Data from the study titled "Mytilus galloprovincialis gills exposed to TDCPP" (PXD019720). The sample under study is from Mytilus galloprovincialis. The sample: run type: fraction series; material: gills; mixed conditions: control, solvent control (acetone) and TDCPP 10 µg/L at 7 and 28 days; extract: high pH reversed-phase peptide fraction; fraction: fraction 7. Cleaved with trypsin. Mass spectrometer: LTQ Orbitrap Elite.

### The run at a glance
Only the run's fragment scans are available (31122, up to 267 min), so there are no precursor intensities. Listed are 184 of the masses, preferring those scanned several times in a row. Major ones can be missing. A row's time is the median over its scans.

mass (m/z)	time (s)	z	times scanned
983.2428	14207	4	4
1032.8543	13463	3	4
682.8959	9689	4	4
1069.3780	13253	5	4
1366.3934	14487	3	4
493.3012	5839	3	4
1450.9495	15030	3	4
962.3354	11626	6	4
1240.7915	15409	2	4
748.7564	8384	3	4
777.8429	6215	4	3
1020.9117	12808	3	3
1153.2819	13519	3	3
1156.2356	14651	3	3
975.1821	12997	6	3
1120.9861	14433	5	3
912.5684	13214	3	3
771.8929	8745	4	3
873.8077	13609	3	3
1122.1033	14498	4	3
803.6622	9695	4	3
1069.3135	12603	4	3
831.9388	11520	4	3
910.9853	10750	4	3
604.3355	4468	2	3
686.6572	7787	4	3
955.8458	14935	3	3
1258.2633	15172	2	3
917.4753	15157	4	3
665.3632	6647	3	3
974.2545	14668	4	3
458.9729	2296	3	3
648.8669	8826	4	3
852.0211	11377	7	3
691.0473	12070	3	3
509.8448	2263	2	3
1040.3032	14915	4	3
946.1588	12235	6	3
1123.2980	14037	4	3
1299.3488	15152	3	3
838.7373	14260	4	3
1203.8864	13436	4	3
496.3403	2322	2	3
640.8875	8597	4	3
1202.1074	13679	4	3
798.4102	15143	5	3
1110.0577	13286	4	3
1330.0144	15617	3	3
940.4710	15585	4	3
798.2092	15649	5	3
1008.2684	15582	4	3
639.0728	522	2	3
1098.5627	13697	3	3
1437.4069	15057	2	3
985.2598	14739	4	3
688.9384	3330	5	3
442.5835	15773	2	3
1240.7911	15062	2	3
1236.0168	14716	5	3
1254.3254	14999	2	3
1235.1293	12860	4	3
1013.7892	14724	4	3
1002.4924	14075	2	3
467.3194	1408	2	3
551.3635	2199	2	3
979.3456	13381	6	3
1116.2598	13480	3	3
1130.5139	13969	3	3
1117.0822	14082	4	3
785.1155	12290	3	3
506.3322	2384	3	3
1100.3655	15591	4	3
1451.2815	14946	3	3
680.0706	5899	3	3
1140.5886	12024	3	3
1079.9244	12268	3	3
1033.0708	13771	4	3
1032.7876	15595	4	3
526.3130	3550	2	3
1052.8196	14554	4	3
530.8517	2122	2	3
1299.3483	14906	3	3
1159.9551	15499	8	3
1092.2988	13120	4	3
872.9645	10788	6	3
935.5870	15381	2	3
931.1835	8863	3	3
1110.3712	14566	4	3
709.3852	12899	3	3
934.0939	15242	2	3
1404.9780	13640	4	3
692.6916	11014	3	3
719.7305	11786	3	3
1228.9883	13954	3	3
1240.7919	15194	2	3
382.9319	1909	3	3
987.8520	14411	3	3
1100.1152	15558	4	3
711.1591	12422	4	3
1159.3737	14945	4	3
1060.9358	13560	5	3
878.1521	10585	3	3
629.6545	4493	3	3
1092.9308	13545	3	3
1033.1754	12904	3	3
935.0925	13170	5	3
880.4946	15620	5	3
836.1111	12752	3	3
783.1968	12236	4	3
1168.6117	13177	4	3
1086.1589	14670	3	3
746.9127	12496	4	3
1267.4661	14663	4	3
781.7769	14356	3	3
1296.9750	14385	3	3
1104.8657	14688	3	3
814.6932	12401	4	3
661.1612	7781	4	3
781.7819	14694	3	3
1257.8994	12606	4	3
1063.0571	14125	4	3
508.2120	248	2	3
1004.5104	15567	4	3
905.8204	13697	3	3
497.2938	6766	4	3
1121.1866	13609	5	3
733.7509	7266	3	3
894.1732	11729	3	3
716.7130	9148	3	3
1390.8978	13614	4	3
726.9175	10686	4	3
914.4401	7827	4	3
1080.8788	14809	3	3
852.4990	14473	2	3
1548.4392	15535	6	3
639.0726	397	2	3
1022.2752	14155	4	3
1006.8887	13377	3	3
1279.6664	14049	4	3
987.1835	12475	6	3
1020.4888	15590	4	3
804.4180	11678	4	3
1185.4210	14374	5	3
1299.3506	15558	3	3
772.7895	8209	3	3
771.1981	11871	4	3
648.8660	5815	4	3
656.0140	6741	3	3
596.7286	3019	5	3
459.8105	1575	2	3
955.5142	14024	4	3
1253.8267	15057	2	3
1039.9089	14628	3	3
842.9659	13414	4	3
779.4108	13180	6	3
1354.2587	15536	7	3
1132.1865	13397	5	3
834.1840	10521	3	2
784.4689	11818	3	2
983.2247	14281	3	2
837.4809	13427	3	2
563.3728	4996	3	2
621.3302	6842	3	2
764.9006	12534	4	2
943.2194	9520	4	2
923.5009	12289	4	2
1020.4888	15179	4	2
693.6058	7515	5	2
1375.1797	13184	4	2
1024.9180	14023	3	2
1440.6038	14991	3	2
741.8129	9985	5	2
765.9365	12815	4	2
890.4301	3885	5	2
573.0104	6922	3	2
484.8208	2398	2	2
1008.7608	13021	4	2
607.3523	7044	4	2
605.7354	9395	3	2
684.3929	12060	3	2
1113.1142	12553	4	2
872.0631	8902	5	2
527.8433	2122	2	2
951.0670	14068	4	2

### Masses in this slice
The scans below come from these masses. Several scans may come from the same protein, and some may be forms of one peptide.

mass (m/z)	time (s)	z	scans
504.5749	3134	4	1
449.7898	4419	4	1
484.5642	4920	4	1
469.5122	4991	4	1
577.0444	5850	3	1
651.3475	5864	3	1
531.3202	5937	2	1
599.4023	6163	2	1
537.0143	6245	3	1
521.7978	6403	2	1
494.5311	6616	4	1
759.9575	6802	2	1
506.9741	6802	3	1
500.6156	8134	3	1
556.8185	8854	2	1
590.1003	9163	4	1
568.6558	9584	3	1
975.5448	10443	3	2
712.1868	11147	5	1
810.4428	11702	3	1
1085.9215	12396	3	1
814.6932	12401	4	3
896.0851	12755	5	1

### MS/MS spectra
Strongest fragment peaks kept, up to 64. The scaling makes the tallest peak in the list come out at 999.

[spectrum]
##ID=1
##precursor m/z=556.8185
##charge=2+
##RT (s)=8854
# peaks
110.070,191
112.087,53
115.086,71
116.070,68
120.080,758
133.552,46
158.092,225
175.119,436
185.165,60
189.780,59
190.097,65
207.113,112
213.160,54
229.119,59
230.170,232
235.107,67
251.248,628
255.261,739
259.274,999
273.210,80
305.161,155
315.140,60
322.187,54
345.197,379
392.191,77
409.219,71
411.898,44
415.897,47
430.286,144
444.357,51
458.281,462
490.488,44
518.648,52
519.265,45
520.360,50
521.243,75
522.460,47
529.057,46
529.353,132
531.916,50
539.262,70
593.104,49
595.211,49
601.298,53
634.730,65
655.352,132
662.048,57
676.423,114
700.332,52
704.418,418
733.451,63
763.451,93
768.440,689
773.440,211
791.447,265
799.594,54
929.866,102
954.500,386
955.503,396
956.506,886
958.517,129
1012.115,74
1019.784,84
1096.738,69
Candidates, best first:
1) [+229.1629]-DLVFSFR [near certain, 98%]
From: Integrin alpha-2 domain-containing protein (MGAL_10B060260, A0A8B6HGF8)
Identified fragments:
mz,ion
112.09,R-NH3 immonium
120.08,F immonium
158.09,y1-NH3
175.12,y1
185.17,internal LV-CO
207.11,internal FS-CO
213.16,internal LV
230.17,tag ion
235.11,internal FS
305.16,y2-NH3
322.19,y2
345.20,b1
392.19,y3-NH3
409.22,y3
430.29,a2
458.28,b2
529.35,a3
539.26,y4-NH3
655.35,y5
676.42,a4
704.42,b4
763.45,a5
768.44,y6
773.44,b5-H2O
791.45,b5

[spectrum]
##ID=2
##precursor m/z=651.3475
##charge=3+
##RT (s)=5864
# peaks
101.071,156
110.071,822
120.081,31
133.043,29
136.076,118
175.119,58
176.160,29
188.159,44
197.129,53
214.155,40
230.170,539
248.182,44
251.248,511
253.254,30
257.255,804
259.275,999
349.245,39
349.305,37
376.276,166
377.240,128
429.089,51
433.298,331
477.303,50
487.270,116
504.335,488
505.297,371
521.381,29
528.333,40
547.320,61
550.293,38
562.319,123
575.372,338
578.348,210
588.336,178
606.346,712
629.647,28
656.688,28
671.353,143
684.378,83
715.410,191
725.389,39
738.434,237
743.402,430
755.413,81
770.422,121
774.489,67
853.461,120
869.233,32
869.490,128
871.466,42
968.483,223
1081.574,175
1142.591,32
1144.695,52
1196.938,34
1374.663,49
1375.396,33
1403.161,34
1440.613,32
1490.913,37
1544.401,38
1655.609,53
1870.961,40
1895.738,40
Candidates, best first:
1) [+229.1629]-FQTHQIDDYAAGK[+229.1629] [near certain, 99%]
From: Uncharacterized protein (MGAL_10B080772, A0A8B6E1M7)
Identified fragments:
mz,ion
101.07,Q immonium
110.07,H immonium
120.08,F immonium
136.08,Y immonium
230.17,tag ion
349.25,a1
376.28,y1
377.24,b1
433.30,y2
477.30,a2
504.34,y3
505.30,b2
550.29,b7++
575.37,y4
578.35,a3
588.34,b3-H2O
606.35,b3
715.41,a4
725.39,b4-H2O
738.43,y5
743.40,b4
853.46,y6
871.47,b5
968.48,y7
1081.57,y8

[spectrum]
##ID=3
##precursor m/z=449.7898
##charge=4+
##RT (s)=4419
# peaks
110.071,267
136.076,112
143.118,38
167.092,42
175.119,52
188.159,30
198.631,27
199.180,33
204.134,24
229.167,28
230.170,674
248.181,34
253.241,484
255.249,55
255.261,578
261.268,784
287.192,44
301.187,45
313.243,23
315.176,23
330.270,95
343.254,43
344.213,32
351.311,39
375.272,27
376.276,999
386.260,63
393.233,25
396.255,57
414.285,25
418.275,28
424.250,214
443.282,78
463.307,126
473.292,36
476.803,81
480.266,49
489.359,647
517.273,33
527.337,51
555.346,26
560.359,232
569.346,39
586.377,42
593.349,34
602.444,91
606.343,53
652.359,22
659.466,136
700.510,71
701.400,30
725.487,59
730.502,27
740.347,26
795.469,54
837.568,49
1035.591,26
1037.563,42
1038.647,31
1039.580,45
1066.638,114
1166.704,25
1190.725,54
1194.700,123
Candidates, best first:
1) [+229.1629]-LK[+229.1629]HDNAGLIK[+229.1629] [near certain, 99%]
From: Uncharacterized protein (MGAL_10B085788, A0A8B6CVJ5)
Identified fragments:
mz,ion
110.07,H immonium
230.17,tag ion
343.25,b1
376.28,y1
476.80,b4++
489.36,y2
569.35,b6++
602.44,y3
659.47,y4
700.51,b2
730.50,y5
837.57,b3
1038.65,a5
1066.64,b5
1166.70,a7
1194.70,b7

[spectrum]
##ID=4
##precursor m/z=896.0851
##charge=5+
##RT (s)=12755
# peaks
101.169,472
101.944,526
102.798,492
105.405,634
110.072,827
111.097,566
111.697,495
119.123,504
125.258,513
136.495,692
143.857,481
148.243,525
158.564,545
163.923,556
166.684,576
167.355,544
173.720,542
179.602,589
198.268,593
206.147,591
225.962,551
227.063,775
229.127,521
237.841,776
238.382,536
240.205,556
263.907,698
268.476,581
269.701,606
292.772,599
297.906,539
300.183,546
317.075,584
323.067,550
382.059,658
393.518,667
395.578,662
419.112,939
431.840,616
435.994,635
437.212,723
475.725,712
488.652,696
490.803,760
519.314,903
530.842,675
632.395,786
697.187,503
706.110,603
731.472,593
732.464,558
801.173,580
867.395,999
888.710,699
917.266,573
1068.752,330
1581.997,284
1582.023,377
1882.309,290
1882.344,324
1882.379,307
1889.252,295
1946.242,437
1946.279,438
Candidates, best first:
1) [+229.1629]-FAALVPQEEELDEHK[+229.1629]VQITPPGFHVIILPFADDFR [toss-up, 60%]
From: DNA helicase (MGAL_10B081820, A0A8B6G8E2), if the peptide is right
Identified fragments:
mz,ion
110.07,H immonium
437.21,y3
519.31,b3
632.40,b4
731.47,b5
867.40,y7

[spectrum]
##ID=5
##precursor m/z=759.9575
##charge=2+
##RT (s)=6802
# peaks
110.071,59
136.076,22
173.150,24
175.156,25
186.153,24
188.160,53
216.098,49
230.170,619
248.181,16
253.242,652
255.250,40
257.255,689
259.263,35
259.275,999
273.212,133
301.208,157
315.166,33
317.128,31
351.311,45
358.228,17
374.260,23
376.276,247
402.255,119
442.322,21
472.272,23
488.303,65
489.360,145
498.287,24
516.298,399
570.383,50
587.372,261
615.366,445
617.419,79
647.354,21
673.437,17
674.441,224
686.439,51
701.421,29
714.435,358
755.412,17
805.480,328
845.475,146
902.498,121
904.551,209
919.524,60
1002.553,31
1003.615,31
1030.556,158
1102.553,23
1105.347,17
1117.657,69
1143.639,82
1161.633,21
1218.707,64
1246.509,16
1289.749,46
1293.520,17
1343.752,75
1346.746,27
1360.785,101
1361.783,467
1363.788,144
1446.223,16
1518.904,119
Candidates, best first:
1) [+229.1629]-ATNVVMGQLK[+229.1629] [near certain, 99%]
From: Cilia- and flagella-associated protein 52 (MGAL_10B001366, A0A8B6F1U6)
Identified fragments:
mz,ion
216.10,internal TN
230.17,tag ion
273.21,a1
301.21,b1
315.17,internal TNV
317.13,internal MGQ
374.26,a2
376.28,y1
402.26,b2
488.30,a3
489.36,y2
498.29,b3-H2O
516.30,b3
587.37,a4
615.37,b4
617.42,y3
674.44,y4
686.44,a5
714.44,b5
805.48,y5
845.48,b6
902.50,b7
904.55,y6
1003.62,y7
1030.56,b8
1117.66,y8
1143.64,b9
1218.71,y9
1518.90,prec

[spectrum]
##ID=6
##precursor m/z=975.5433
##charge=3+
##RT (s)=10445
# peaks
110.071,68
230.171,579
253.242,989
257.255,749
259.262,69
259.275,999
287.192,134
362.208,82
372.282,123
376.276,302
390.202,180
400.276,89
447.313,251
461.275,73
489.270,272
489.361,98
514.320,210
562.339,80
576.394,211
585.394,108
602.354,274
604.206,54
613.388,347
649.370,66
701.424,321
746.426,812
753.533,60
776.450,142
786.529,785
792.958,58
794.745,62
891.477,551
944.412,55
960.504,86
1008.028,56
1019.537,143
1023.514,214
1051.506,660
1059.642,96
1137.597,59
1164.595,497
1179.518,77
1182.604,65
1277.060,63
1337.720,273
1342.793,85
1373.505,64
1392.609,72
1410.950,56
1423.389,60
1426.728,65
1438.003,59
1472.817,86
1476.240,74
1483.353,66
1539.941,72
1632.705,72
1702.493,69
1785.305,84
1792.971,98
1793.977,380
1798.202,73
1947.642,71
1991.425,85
Candidates, best first:
1) [+229.1629]-C[+57.0215]VIVPLK[+229.1629]TEMLYC[+57.0215]IPSDAK[+229.1629] [near certain, 99%]
From: Uncharacterized protein (MGAL_10B080772, A0A8B6E1M7)
Identified fragments:
mz,ion
230.17,tag ion
362.21,a1
376.28,y1
390.20,b1
447.31,y2
461.28,a2
489.27,b2
562.34,y3
602.35,b3
649.37,y4
701.42,b4
746.43,y5
1019.54,y7
1164.60,y8-H2O
1182.60,y8
1426.73,y10

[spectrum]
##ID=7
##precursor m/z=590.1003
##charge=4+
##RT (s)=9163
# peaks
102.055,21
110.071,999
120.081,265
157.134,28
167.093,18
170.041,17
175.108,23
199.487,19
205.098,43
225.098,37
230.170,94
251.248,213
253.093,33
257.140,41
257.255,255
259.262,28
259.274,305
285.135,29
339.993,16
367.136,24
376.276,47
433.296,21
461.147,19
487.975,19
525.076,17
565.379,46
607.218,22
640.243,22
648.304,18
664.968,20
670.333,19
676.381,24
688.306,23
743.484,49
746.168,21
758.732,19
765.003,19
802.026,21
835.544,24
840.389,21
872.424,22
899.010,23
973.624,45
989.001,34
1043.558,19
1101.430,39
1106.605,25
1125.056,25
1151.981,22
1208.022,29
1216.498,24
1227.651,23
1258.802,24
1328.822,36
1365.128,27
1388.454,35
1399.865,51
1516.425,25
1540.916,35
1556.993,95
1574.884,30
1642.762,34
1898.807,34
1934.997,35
Candidates, best first:
1) [+229.1629]-K[+229.1629]K[+229.1629]ADLIEAINDHFGV [very likely, 90%]
From: DNA helicase (MGAL_10B081820, A0A8B6G8E2)
Identified fragments:
mz,ion
102.06,E immonium
110.07,H immonium
120.08,F immonium
175.11,y2
205.10,internal FG
225.10,internal DH-CO
230.17,tag ion
253.09,internal DH
257.14,internal HF-CO
285.14,internal HF
367.14,internal NDH
688.31,y6
743.48,b7++
835.54,b9++
872.42,y8
1556.99,b8

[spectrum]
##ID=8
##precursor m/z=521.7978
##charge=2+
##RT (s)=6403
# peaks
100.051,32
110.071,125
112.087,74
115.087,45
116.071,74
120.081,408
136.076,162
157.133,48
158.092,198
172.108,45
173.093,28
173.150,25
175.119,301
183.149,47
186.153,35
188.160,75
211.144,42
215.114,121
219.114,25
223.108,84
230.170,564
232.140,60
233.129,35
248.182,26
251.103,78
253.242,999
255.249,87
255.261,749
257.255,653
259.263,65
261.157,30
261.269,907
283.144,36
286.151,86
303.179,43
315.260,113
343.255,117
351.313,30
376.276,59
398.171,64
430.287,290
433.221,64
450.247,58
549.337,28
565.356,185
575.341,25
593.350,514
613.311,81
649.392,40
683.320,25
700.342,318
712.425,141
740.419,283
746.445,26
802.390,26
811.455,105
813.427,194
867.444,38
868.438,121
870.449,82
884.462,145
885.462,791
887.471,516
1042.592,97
Candidates, best first:
1) [+229.1629]-LSYFAGR [near certain, 99%]
From: Prostaglandin-H2 D-isomerase / glutathione transferase (MGAL_10B084546, A0A8B6DUI6)
Identified fragments:
mz,ion
112.09,R-NH3 immonium
120.08,F immonium
136.08,Y immonium
158.09,y1-NH3
175.12,y1
215.11,y2-NH3
230.17,tag ion
232.14,y2
286.15,y3-NH3
303.18,y3
315.26,a1
343.26,b1
398.17,internal SYF
430.29,b2
433.22,y4-NH3
450.25,y4
565.36,a3
575.34,b3-H2O
593.35,b3
613.31,y5
683.32,y6-NH3
700.34,y6
712.43,a4
740.42,b4
811.46,b5
1042.59,prec

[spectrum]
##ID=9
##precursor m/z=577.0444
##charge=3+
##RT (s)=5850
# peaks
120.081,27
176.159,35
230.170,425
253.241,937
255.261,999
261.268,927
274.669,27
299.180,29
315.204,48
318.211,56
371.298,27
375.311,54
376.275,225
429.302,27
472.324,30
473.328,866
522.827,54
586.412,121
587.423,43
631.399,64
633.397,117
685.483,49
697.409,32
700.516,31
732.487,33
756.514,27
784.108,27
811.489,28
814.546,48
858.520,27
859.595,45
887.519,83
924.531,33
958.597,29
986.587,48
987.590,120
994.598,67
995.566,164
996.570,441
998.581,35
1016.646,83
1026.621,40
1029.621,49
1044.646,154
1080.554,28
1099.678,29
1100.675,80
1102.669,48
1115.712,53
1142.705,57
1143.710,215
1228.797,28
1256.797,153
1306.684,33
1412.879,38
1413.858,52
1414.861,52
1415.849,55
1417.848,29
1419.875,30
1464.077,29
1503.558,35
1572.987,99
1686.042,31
Candidates, best first:
1) [+229.1629]-K[+229.1629]LNTEVLPK[+229.1629] [near certain, 99%]
From: Prostaglandin-H2 D-isomerase / glutathione transferase (MGAL_10B084546, A0A8B6DUI6)
Identified fragments:
mz,ion
230.17,tag ion
376.28,y1
473.33,y2
522.83,b5++
586.41,y3
587.42,b1
685.48,y4
700.52,b2
814.55,b3
1016.65,a5
1026.62,b5-H2O
1029.62,y7
1044.65,b5
1115.71,a6
1142.71,y8
1143.71,b6
1228.80,a7
1256.80,b7

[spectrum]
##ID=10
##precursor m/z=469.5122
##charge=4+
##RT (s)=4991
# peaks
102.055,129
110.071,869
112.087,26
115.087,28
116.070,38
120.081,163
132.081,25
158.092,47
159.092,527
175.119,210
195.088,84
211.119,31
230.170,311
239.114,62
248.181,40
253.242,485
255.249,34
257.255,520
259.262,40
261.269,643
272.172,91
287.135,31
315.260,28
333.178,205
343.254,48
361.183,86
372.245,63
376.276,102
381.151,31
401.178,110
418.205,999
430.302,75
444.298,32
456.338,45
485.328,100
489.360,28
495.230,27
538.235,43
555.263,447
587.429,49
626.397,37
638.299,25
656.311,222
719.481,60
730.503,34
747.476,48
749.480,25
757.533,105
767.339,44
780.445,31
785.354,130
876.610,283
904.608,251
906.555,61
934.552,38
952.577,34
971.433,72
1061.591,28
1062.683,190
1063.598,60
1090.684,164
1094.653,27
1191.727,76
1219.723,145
Candidates, best first:
1) [+229.1629]-K[+229.1629]IGFWETHGGER [near certain, 99%]
From: Cilia- and flagella-associated protein 52 (MGAL_10B001366, A0A8B6F1U6)
Identified fragments:
mz,ion
102.06,E immonium
110.07,H immonium
112.09,R-NH3 immonium
120.08,F immonium
158.09,y1-NH3
159.09,W immonium
175.12,y1
195.09,internal HG
211.12,internal TH-CO
230.17,tag ion
239.11,internal TH
287.14,y2-NH3
361.18,y3
381.15,internal HGGE
401.18,y4-NH3
418.21,y4
538.24,y5-NH3
555.26,y5
587.43,b1
638.30,y6-H2O
656.31,y6
757.53,b3
767.34,y7-H2O
785.35,y7
876.61,a4
904.61,b4
971.43,y8
1062.68,a5
1090.68,b5
1191.73,a6
1219.72,b6

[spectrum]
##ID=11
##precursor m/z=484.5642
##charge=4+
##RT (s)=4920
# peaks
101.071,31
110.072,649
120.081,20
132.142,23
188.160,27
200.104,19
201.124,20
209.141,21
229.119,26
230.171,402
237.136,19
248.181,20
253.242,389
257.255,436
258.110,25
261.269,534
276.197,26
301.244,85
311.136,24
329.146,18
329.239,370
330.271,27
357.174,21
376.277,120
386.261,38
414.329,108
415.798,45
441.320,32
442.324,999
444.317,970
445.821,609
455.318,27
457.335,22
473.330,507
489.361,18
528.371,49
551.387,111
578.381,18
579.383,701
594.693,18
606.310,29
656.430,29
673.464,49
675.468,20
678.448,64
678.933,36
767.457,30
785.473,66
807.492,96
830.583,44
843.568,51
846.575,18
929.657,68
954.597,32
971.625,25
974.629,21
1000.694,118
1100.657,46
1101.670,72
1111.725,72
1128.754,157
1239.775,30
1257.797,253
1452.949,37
Candidates, best first:
1) [+229.1629]-VIHVEQAVK[+229.1629]PK[+229.1629] [near certain, 99%]
From: Heterogeneous nuclear ribonucleoprotein G (MGAL_10B022968, A0A8B6DM48)
Identified fragments:
mz,ion
101.07,Q immonium
110.07,H immonium
200.10,internal QA
201.12,internal VE-CO
209.14,internal HV-CO
229.12,internal VE
230.17,tag ion
237.14,internal HV
258.11,internal EQ
301.24,a1
311.14,internal EQA-H2O
329.15,internal EQA
329.24,b1
376.28,y1
414.33,a2
415.80,y3++
442.32,b2
455.32,y2-H2O
457.34,internal VK[+229.1629]
473.33,y2
528.37,internal AVK[+229.1629]
551.39,a3
579.38,b3
656.43,internal QAVK[+229.1629]
678.45,b4
678.93,y8++
807.49,b5
830.58,y3
929.66,y4
1000.69,y5
1111.73,y6-NH3
1128.75,y6
1239.78,y7-H2O
1257.80,y7

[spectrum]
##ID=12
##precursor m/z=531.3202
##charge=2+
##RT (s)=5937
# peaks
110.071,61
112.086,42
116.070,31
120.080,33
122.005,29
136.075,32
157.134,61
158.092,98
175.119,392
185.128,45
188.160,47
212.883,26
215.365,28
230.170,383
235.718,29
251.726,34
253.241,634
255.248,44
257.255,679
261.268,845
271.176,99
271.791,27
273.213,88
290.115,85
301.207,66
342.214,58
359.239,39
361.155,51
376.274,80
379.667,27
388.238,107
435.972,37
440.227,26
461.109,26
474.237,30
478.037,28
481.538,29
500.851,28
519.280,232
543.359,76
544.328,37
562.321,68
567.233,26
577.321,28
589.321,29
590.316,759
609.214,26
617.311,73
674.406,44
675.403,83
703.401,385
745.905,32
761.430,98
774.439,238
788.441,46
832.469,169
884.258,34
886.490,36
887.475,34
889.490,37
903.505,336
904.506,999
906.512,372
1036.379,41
Candidates, best first:
1) [+229.1629]-ASMAIALR [near certain, 99%]
From: Acyl-coenzyme A oxidase (MGAL_10B014494, A0A8B6F498)
Identified fragments:
mz,ion
112.09,R-NH3 immonium
158.09,y1-NH3
175.12,y1
230.17,tag ion
271.18,y2-NH3
273.21,a1
290.12,internal SMA
301.21,b1
342.21,y3-NH3
359.24,y3
388.24,b2
519.28,b3
543.36,y5
562.32,a4
590.32,b4
674.41,y6
675.40,a5
703.40,b5
761.43,y7
774.44,b6

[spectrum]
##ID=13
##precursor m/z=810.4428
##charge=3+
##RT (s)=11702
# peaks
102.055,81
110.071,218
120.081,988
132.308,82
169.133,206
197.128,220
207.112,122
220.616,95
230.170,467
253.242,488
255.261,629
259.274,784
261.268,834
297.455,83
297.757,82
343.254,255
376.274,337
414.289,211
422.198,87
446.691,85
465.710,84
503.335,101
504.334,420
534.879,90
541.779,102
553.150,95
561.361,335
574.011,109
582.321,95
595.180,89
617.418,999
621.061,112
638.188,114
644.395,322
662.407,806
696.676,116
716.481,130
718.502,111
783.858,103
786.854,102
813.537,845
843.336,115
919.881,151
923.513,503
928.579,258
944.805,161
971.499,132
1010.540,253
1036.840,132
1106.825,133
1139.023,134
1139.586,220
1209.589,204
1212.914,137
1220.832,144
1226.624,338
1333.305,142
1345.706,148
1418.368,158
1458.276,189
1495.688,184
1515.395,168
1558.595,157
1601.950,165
Candidates, best first:
1) [+229.1629]-LAFTFNSESFENPVLQK[+229.1629] [near certain, 99%]
From: DNA helicase (MGAL_10B081820, A0A8B6G8E2)
Identified fragments:
mz,ion
102.06,E immonium
120.08,F immonium
169.13,internal PV-CO
197.13,internal PV
230.17,tag ion
343.25,b1
376.27,y1
414.29,b2
504.33,y2
561.36,b3
617.42,y3
644.40,b4-H2O
662.41,b4
716.48,y4
813.54,y5
923.51,b6
1010.54,b7
1139.59,b8
1209.59,b9-NH3
1226.62,b9

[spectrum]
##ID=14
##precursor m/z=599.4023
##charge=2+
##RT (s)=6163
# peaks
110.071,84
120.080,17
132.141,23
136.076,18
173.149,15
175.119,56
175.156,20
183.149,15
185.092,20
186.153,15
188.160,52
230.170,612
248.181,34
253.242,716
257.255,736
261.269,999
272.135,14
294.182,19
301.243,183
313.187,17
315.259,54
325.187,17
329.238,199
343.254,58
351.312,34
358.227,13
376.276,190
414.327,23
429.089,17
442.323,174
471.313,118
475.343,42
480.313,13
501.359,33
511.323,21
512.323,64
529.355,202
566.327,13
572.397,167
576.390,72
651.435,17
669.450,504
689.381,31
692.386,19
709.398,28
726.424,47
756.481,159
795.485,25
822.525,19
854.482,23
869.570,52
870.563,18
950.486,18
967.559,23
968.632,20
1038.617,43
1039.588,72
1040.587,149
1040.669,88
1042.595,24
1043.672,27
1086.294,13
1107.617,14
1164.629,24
Candidates, best first:
1) [+229.1629]-VLSPPVK[+229.1629] [very likely, 95%]
From: UDP-glucose:glycoprotein glucosyltransferase (MGAL_10B055210, A0A8B6CDP2)
Identified fragments:
mz,ion
230.17,tag ion
294.18,internal PPV
301.24,a1
329.24,b1
376.28,y1
414.33,a2
442.32,b2
475.34,y2
501.36,a3
529.36,b3
572.40,y3
651.44,y4-H2O
669.45,y4
756.48,y5
822.53,b6
869.57,y6

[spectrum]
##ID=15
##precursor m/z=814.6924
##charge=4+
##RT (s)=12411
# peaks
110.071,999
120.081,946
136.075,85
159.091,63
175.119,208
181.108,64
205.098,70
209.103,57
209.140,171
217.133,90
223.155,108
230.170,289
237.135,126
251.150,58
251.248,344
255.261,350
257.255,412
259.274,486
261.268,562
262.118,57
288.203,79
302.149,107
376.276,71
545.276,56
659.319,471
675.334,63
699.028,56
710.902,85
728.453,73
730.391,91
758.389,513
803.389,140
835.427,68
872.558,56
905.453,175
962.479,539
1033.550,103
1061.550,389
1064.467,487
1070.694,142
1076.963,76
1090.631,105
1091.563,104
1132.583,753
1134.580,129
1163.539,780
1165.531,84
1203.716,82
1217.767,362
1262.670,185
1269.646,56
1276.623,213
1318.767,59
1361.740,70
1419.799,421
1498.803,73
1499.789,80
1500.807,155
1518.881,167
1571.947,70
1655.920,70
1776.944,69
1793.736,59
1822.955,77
Candidates, best first:
1) [+229.1629]-AVK[+229.1629]DVVFPFGFSNLIVTC[+57.0215]QEEEIR [very likely, 90%]
From: Cilia- and flagella-associated protein 52 (MGAL_10B001366, A0A8B6F1U6)
Identified fragments:
mz,ion
120.08,F immonium
175.12,y1
230.17,tag ion
288.20,y2
302.15,internal PFG
675.33,y5
803.39,y6
872.56,b4
1064.47,y8
1070.69,b6
1163.54,y9
1217.77,b7
1276.62,y10

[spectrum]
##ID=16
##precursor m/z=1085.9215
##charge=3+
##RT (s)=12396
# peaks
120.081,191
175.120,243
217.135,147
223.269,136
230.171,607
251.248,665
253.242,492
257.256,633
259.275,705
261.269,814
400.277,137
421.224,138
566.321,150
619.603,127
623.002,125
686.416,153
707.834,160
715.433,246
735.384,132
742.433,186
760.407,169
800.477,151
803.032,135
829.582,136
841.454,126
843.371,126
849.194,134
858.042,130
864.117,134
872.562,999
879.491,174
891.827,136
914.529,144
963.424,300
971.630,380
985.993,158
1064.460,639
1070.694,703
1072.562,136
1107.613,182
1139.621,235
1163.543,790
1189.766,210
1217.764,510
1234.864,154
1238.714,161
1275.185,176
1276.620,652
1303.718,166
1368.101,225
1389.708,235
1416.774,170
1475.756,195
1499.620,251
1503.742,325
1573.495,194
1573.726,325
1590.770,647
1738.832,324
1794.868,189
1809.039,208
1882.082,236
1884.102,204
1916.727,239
The same neutral mass as scan 15, in a different charge state and at about the same time. Recurring here: scan 15's b4, b6, b7, y1, y8, y9 and y10.
Candidates, best first:
1) [+229.1629]-AVK[+229.1629]DVVFPFGFSNLIVTC[+57.0215]QEEEIR [near certain, 99%]
From: Cilia- and flagella-associated protein 52 (MGAL_10B001366, A0A8B6F1U6)
Identified fragments:
mz,ion
120.08,F immonium
175.12,y1
230.17,tag ion
400.28,b2
872.56,b4
963.42,y7
971.63,b5
1064.46,y8
1070.69,b6
1163.54,y9
1189.77,a7
1217.76,b7
1276.62,y10
1389.71,y11
1475.76,b22-H2O++
1503.74,y12
1573.73,y13-NH3
1590.77,y13
1794.87,y15

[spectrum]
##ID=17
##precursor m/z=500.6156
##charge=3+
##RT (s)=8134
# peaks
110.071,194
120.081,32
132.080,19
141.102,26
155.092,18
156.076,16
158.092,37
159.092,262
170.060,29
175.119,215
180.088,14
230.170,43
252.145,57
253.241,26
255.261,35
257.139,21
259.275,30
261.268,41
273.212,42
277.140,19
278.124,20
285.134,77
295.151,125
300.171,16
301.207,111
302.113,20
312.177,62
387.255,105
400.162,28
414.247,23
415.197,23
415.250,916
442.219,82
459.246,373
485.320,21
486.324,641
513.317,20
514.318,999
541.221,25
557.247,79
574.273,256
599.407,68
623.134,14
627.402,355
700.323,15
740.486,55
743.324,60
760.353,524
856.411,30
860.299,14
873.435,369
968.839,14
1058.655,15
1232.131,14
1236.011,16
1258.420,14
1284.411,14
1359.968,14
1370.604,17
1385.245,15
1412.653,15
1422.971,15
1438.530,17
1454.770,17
Candidates, best first:
1) [+229.1629]-ANVIIWDFHR [near certain, 99%]
From: Cilia- and flagella-associated protein 52 (MGAL_10B001366, A0A8B6F1U6)
Identified fragments:
mz,ion
110.07,H immonium
120.08,F immonium
158.09,y1-NH3
159.09,W immonium
175.12,y1
230.17,tag ion
257.14,internal FH-CO
273.21,a1
285.13,internal FH
295.15,y2-NH3
300.17,internal IW
301.21,b1
302.11,internal WD
312.18,y2
387.26,a2
400.16,internal DFH
415.20,internal IWD
415.25,b2
442.22,y3-NH3
459.25,y3
486.32,a3
514.32,b3
557.25,y4-NH3
574.27,y4
599.41,a4
627.40,b4
740.49,b5
743.32,y5-NH3
760.35,y5
856.41,y6-NH3
873.44,y6

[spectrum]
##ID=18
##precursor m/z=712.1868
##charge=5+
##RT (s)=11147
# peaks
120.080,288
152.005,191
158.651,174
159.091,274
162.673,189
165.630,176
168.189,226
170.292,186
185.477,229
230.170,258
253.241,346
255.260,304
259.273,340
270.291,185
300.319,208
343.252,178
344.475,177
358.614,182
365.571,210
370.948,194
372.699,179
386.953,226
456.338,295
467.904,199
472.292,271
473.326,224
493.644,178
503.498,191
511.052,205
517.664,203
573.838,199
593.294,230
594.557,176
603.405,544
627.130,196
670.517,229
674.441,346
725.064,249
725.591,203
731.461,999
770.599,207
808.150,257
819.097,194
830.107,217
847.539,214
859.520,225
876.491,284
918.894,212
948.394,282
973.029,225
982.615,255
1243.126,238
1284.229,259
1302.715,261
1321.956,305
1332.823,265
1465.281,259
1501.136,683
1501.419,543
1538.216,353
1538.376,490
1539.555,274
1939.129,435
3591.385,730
Candidates, best first:
1) [+229.1629]-LLFAGAGQEFEDDRLTGDSWAAFK[+229.1629]PK[+229.1629] [very likely, 90%]
From: Prostaglandin-H2 D-isomerase / glutathione transferase (MGAL_10B084546, A0A8B6DUI6)
Identified fragments:
mz,ion
120.08,F immonium
159.09,W immonium
230.17,tag ion
343.25,b1
456.34,b2
473.33,y2
603.41,b3
674.44,b4
731.46,b5
859.52,b7

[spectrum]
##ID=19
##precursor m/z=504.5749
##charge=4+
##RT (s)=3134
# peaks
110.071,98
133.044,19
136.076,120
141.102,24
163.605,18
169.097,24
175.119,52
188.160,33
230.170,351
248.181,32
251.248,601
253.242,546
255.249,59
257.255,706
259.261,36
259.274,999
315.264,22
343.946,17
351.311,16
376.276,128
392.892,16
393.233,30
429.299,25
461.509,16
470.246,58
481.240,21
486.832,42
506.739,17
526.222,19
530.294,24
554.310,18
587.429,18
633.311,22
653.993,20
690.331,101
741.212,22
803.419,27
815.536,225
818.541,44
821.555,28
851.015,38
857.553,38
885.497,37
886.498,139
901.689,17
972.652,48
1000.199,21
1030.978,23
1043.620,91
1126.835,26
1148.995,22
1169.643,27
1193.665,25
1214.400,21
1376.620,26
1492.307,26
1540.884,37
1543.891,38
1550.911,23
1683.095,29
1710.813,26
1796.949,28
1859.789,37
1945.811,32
Candidates, best first:
1) [+229.1629]-K[+229.1629]AGAAADPAAK[+229.1629]K[+229.1629] [toss-up, 55%]
From: DNA helicase (MGAL_10B081820, A0A8B6G8E2), if the peptide is right
Identified fragments:
mz,ion
230.17,tag ion
376.28,y1
486.83,y5++
587.43,b1
857.55,b5
972.65,y5
1043.62,b7

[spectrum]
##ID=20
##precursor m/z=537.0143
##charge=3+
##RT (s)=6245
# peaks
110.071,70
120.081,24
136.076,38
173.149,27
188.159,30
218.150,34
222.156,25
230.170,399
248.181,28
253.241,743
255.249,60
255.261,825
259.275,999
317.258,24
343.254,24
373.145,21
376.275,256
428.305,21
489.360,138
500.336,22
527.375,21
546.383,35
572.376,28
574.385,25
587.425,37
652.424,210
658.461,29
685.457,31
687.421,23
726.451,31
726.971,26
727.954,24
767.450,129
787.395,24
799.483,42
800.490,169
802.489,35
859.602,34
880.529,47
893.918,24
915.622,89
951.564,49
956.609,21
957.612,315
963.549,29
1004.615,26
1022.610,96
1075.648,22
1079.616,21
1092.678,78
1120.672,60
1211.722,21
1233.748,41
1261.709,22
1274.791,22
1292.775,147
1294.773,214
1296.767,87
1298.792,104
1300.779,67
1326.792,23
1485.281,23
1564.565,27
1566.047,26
Candidates, best first:
1) [+229.1629]-K[+229.1629]AALDYIK[+229.1629] [near certain, 99%]
From: UDP-glucose:glycoprotein glucosyltransferase (MGAL_10B055210, A0A8B6CDP2)
Identified fragments:
mz,ion
136.08,Y immonium
230.17,tag ion
376.28,y1
489.36,y2
587.43,b1
652.42,y3
658.46,b2
767.45,y4
880.53,y5
951.56,y6
957.61,b5
1004.62,y7-H2O
1022.61,y7
1092.68,a6
1120.67,b6
1233.75,b7

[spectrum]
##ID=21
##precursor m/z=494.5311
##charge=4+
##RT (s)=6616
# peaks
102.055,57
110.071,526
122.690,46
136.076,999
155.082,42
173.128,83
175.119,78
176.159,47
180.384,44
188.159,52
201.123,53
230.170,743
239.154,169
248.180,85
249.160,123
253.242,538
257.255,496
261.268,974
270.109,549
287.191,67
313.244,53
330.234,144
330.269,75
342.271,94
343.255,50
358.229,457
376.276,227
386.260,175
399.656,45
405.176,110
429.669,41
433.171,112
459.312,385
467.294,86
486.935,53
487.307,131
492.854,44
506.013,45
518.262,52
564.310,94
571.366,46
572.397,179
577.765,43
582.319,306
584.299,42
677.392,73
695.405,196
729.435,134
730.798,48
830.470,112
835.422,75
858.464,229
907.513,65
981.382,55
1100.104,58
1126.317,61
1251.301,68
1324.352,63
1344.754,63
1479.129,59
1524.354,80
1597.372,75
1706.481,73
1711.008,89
Candidates, best first: no confident match

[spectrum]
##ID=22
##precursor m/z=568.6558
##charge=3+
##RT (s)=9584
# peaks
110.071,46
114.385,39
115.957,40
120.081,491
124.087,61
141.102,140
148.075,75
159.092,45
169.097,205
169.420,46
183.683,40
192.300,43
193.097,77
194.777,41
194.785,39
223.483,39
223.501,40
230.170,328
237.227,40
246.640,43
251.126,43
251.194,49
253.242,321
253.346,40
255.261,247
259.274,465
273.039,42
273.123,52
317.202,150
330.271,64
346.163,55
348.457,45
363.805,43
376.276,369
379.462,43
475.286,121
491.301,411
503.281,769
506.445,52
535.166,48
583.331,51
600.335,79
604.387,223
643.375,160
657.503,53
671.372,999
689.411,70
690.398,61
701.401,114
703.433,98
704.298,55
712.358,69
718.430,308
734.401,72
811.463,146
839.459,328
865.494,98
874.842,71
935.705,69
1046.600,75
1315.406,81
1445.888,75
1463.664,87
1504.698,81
Candidates, best first:
1) [+229.1629]-SWPAPAFNLDK[+229.1629] [near certain, 99%]
From: Acyl-coenzyme A oxidase (MGAL_10B014494, A0A8B6F498)
Identified fragments:
mz,ion
120.08,F immonium
141.10,internal PA-CO
159.09,W immonium
169.10,internal PA
230.17,tag ion
317.20,b1
376.28,y1
475.29,a2
491.30,y2
503.28,b2
600.34,b3
604.39,y3
643.38,a4
671.37,b4
701.40,y4-NH3
718.43,y4
811.46,a6
839.46,b6
865.49,y5

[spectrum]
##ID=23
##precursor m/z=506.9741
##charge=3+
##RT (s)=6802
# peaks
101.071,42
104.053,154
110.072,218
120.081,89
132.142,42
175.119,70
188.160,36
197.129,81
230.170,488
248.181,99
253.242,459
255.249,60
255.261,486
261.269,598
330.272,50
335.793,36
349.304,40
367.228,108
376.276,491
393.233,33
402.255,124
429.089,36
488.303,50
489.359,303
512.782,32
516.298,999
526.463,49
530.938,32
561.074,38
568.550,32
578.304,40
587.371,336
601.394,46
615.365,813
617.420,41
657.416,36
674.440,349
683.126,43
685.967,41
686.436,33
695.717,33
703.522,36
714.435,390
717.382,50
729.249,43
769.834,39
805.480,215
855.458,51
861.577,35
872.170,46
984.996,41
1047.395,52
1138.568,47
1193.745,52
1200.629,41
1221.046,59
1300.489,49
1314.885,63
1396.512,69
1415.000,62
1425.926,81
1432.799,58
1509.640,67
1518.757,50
The same neutral mass as scan 5, in a different charge state and at about the same time. Shared peaks include that scan's b3, b4, b5, y1, y2, y3, y4 and y5.
Candidates, best first:
1) [+229.1629]-ATNVVMGQLK[+229.1629] [near certain, 99%]
From: Cilia- and flagella-associated protein 52 (MGAL_10B001366, A0A8B6F1U6)
Identified fragments:
mz,ion
101.07,Q immonium
104.05,M immonium
230.17,tag ion
376.28,y1
402.26,b2
488.30,a3
489.36,y2
516.30,b3
587.37,a4
615.37,b4
617.42,y3
657.42,y4-NH3
674.44,y4
686.44,a5
714.44,b5
805.48,y5

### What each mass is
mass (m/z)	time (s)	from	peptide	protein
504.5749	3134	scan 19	[+229.1629]-K[+229.1629]AGAAADPAAK[+229.1629]K[+229.1629] (uncertain)	DNA helicase (A0A8B6G8E2), if the peptide is right
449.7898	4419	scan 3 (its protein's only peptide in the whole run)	[+229.1629]-LK[+229.1629]HDNAGLIK[+229.1629]	Uncharacterized protein (A0A8B6CVJ5) (rests on one peptide)
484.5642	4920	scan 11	[+229.1629]-VIHVEQAVK[+229.1629]PK[+229.1629]	Heterogeneous nuclear ribonucleoprotein G (A0A8B6DM48)
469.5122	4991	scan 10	[+229.1629]-K[+229.1629]IGFWETHGGER	Cilia- and flagella-associated protein 52 (A0A8B6F1U6)
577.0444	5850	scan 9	[+229.1629]-K[+229.1629]LNTEVLPK[+229.1629]	Prostaglandin-H2 D-isomerase / glutathione transferase (A0A8B6DUI6)
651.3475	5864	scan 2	[+229.1629]-FQTHQIDDYAAGK[+229.1629]	Uncharacterized protein (A0A8B6E1M7)
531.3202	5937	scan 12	[+229.1629]-ASMAIALR	Acyl-coenzyme A oxidase (A0A8B6F498)
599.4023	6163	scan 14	[+229.1629]-VLSPPVK[+229.1629]	UDP-glucose:glycoprotein glucosyltransferase (A0A8B6CDP2)
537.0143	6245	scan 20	[+229.1629]-K[+229.1629]AALDYIK[+229.1629]	UDP-glucose:glycoprotein glucosyltransferase (A0A8B6CDP2)
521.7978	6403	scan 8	[+229.1629]-LSYFAGR	Prostaglandin-H2 D-isomerase / glutathione transferase (A0A8B6DUI6)
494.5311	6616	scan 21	unassigned	-
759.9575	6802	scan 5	[+229.1629]-ATNVVMGQLK[+229.1629]	Cilia- and flagella-associated protein 52 (A0A8B6F1U6)
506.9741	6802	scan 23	[+229.1629]-ATNVVMGQLK[+229.1629]	Cilia- and flagella-associated protein 52 (A0A8B6F1U6)
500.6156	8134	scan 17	[+229.1629]-ANVIIWDFHR	Cilia- and flagella-associated protein 52 (A0A8B6F1U6)
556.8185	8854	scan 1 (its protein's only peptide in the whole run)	[+229.1629]-DLVFSFR	Integrin alpha-2 domain-containing protein (A0A8B6HGF8) (rests on one peptide)
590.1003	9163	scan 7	[+229.1629]-K[+229.1629]K[+229.1629]ADLIEAINDHFGV	DNA helicase (A0A8B6G8E2)
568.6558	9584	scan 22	[+229.1629]-SWPAPAFNLDK[+229.1629]	Acyl-coenzyme A oxidase (A0A8B6F498)
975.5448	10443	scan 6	[+229.1629]-C[+57.0215]VIVPLK[+229.1629]TEMLYC[+57.0215]IPSDAK[+229.1629]	Uncharacterized protein (A0A8B6E1M7)
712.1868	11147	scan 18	[+229.1629]-LLFAGAGQEFEDDRLTGDSWAAFK[+229.1629]PK[+229.1629]	Prostaglandin-H2 D-isomerase / glutathione transferase (A0A8B6DUI6)
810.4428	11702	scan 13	[+229.1629]-LAFTFNSESFENPVLQK[+229.1629]	DNA helicase (A0A8B6G8E2)
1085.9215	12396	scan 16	[+229.1629]-AVK[+229.1629]DVVFPFGFSNLIVTC[+57.0215]QEEEIR	Cilia- and flagella-associated protein 52 (A0A8B6F1U6)
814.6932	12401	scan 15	[+229.1629]-AVK[+229.1629]DVVFPFGFSNLIVTC[+57.0215]QEEEIR	Cilia- and flagella-associated protein 52 (A0A8B6F1U6)
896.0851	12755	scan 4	[+229.1629]-FAALVPQEEELDEHK[+229.1629]VQITPPGFHVIILPFADDFR (uncertain)	DNA helicase (A0A8B6G8E2), if the peptide is right

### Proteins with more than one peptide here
- Scans 2 and 6: 2 peptides of Uncharacterized protein (MGAL_10B080772, A0A8B6E1M7). These scans cover residues 77-89 and 98-116 of its 218 residues.
- Scans 5, 10, 15, 16, 17 and 23: 4 peptides of Cilia- and flagella-associated protein 52 (MGAL_10B001366, A0A8B6F1U6). These scans cover residues 89-98, 194-203, 376-399 and 580-591 of its 677 residues.
- Scans 7 and 13: 2 peptides of DNA helicase (MGAL_10B081820, A0A8B6G8E2). These scans cover residues 461-477 and 588-602 of its 602 residues. Scans 4 and 19 may belong here too.
- Scans 8, 9 and 18: 3 peptides of Prostaglandin-H2 D-isomerase / glutathione transferase (MGAL_10B084546, A0A8B6DUI6). These scans cover residues 7-13, 21-46 and 122-130 of its 208 residues.
- Scans 12 and 22: 2 peptides of Acyl-coenzyme A oxidase (MGAL_10B014494, A0A8B6F498). These scans cover residues 53-63 and 345-352 of its 655 residues.
- Scans 14 and 20: 2 peptides of UDP-glucose:glycoprotein glucosyltransferase (MGAL_10B055210, A0A8B6CDP2). These scans cover residues 600-607 and 682-688 of its 1527 residues.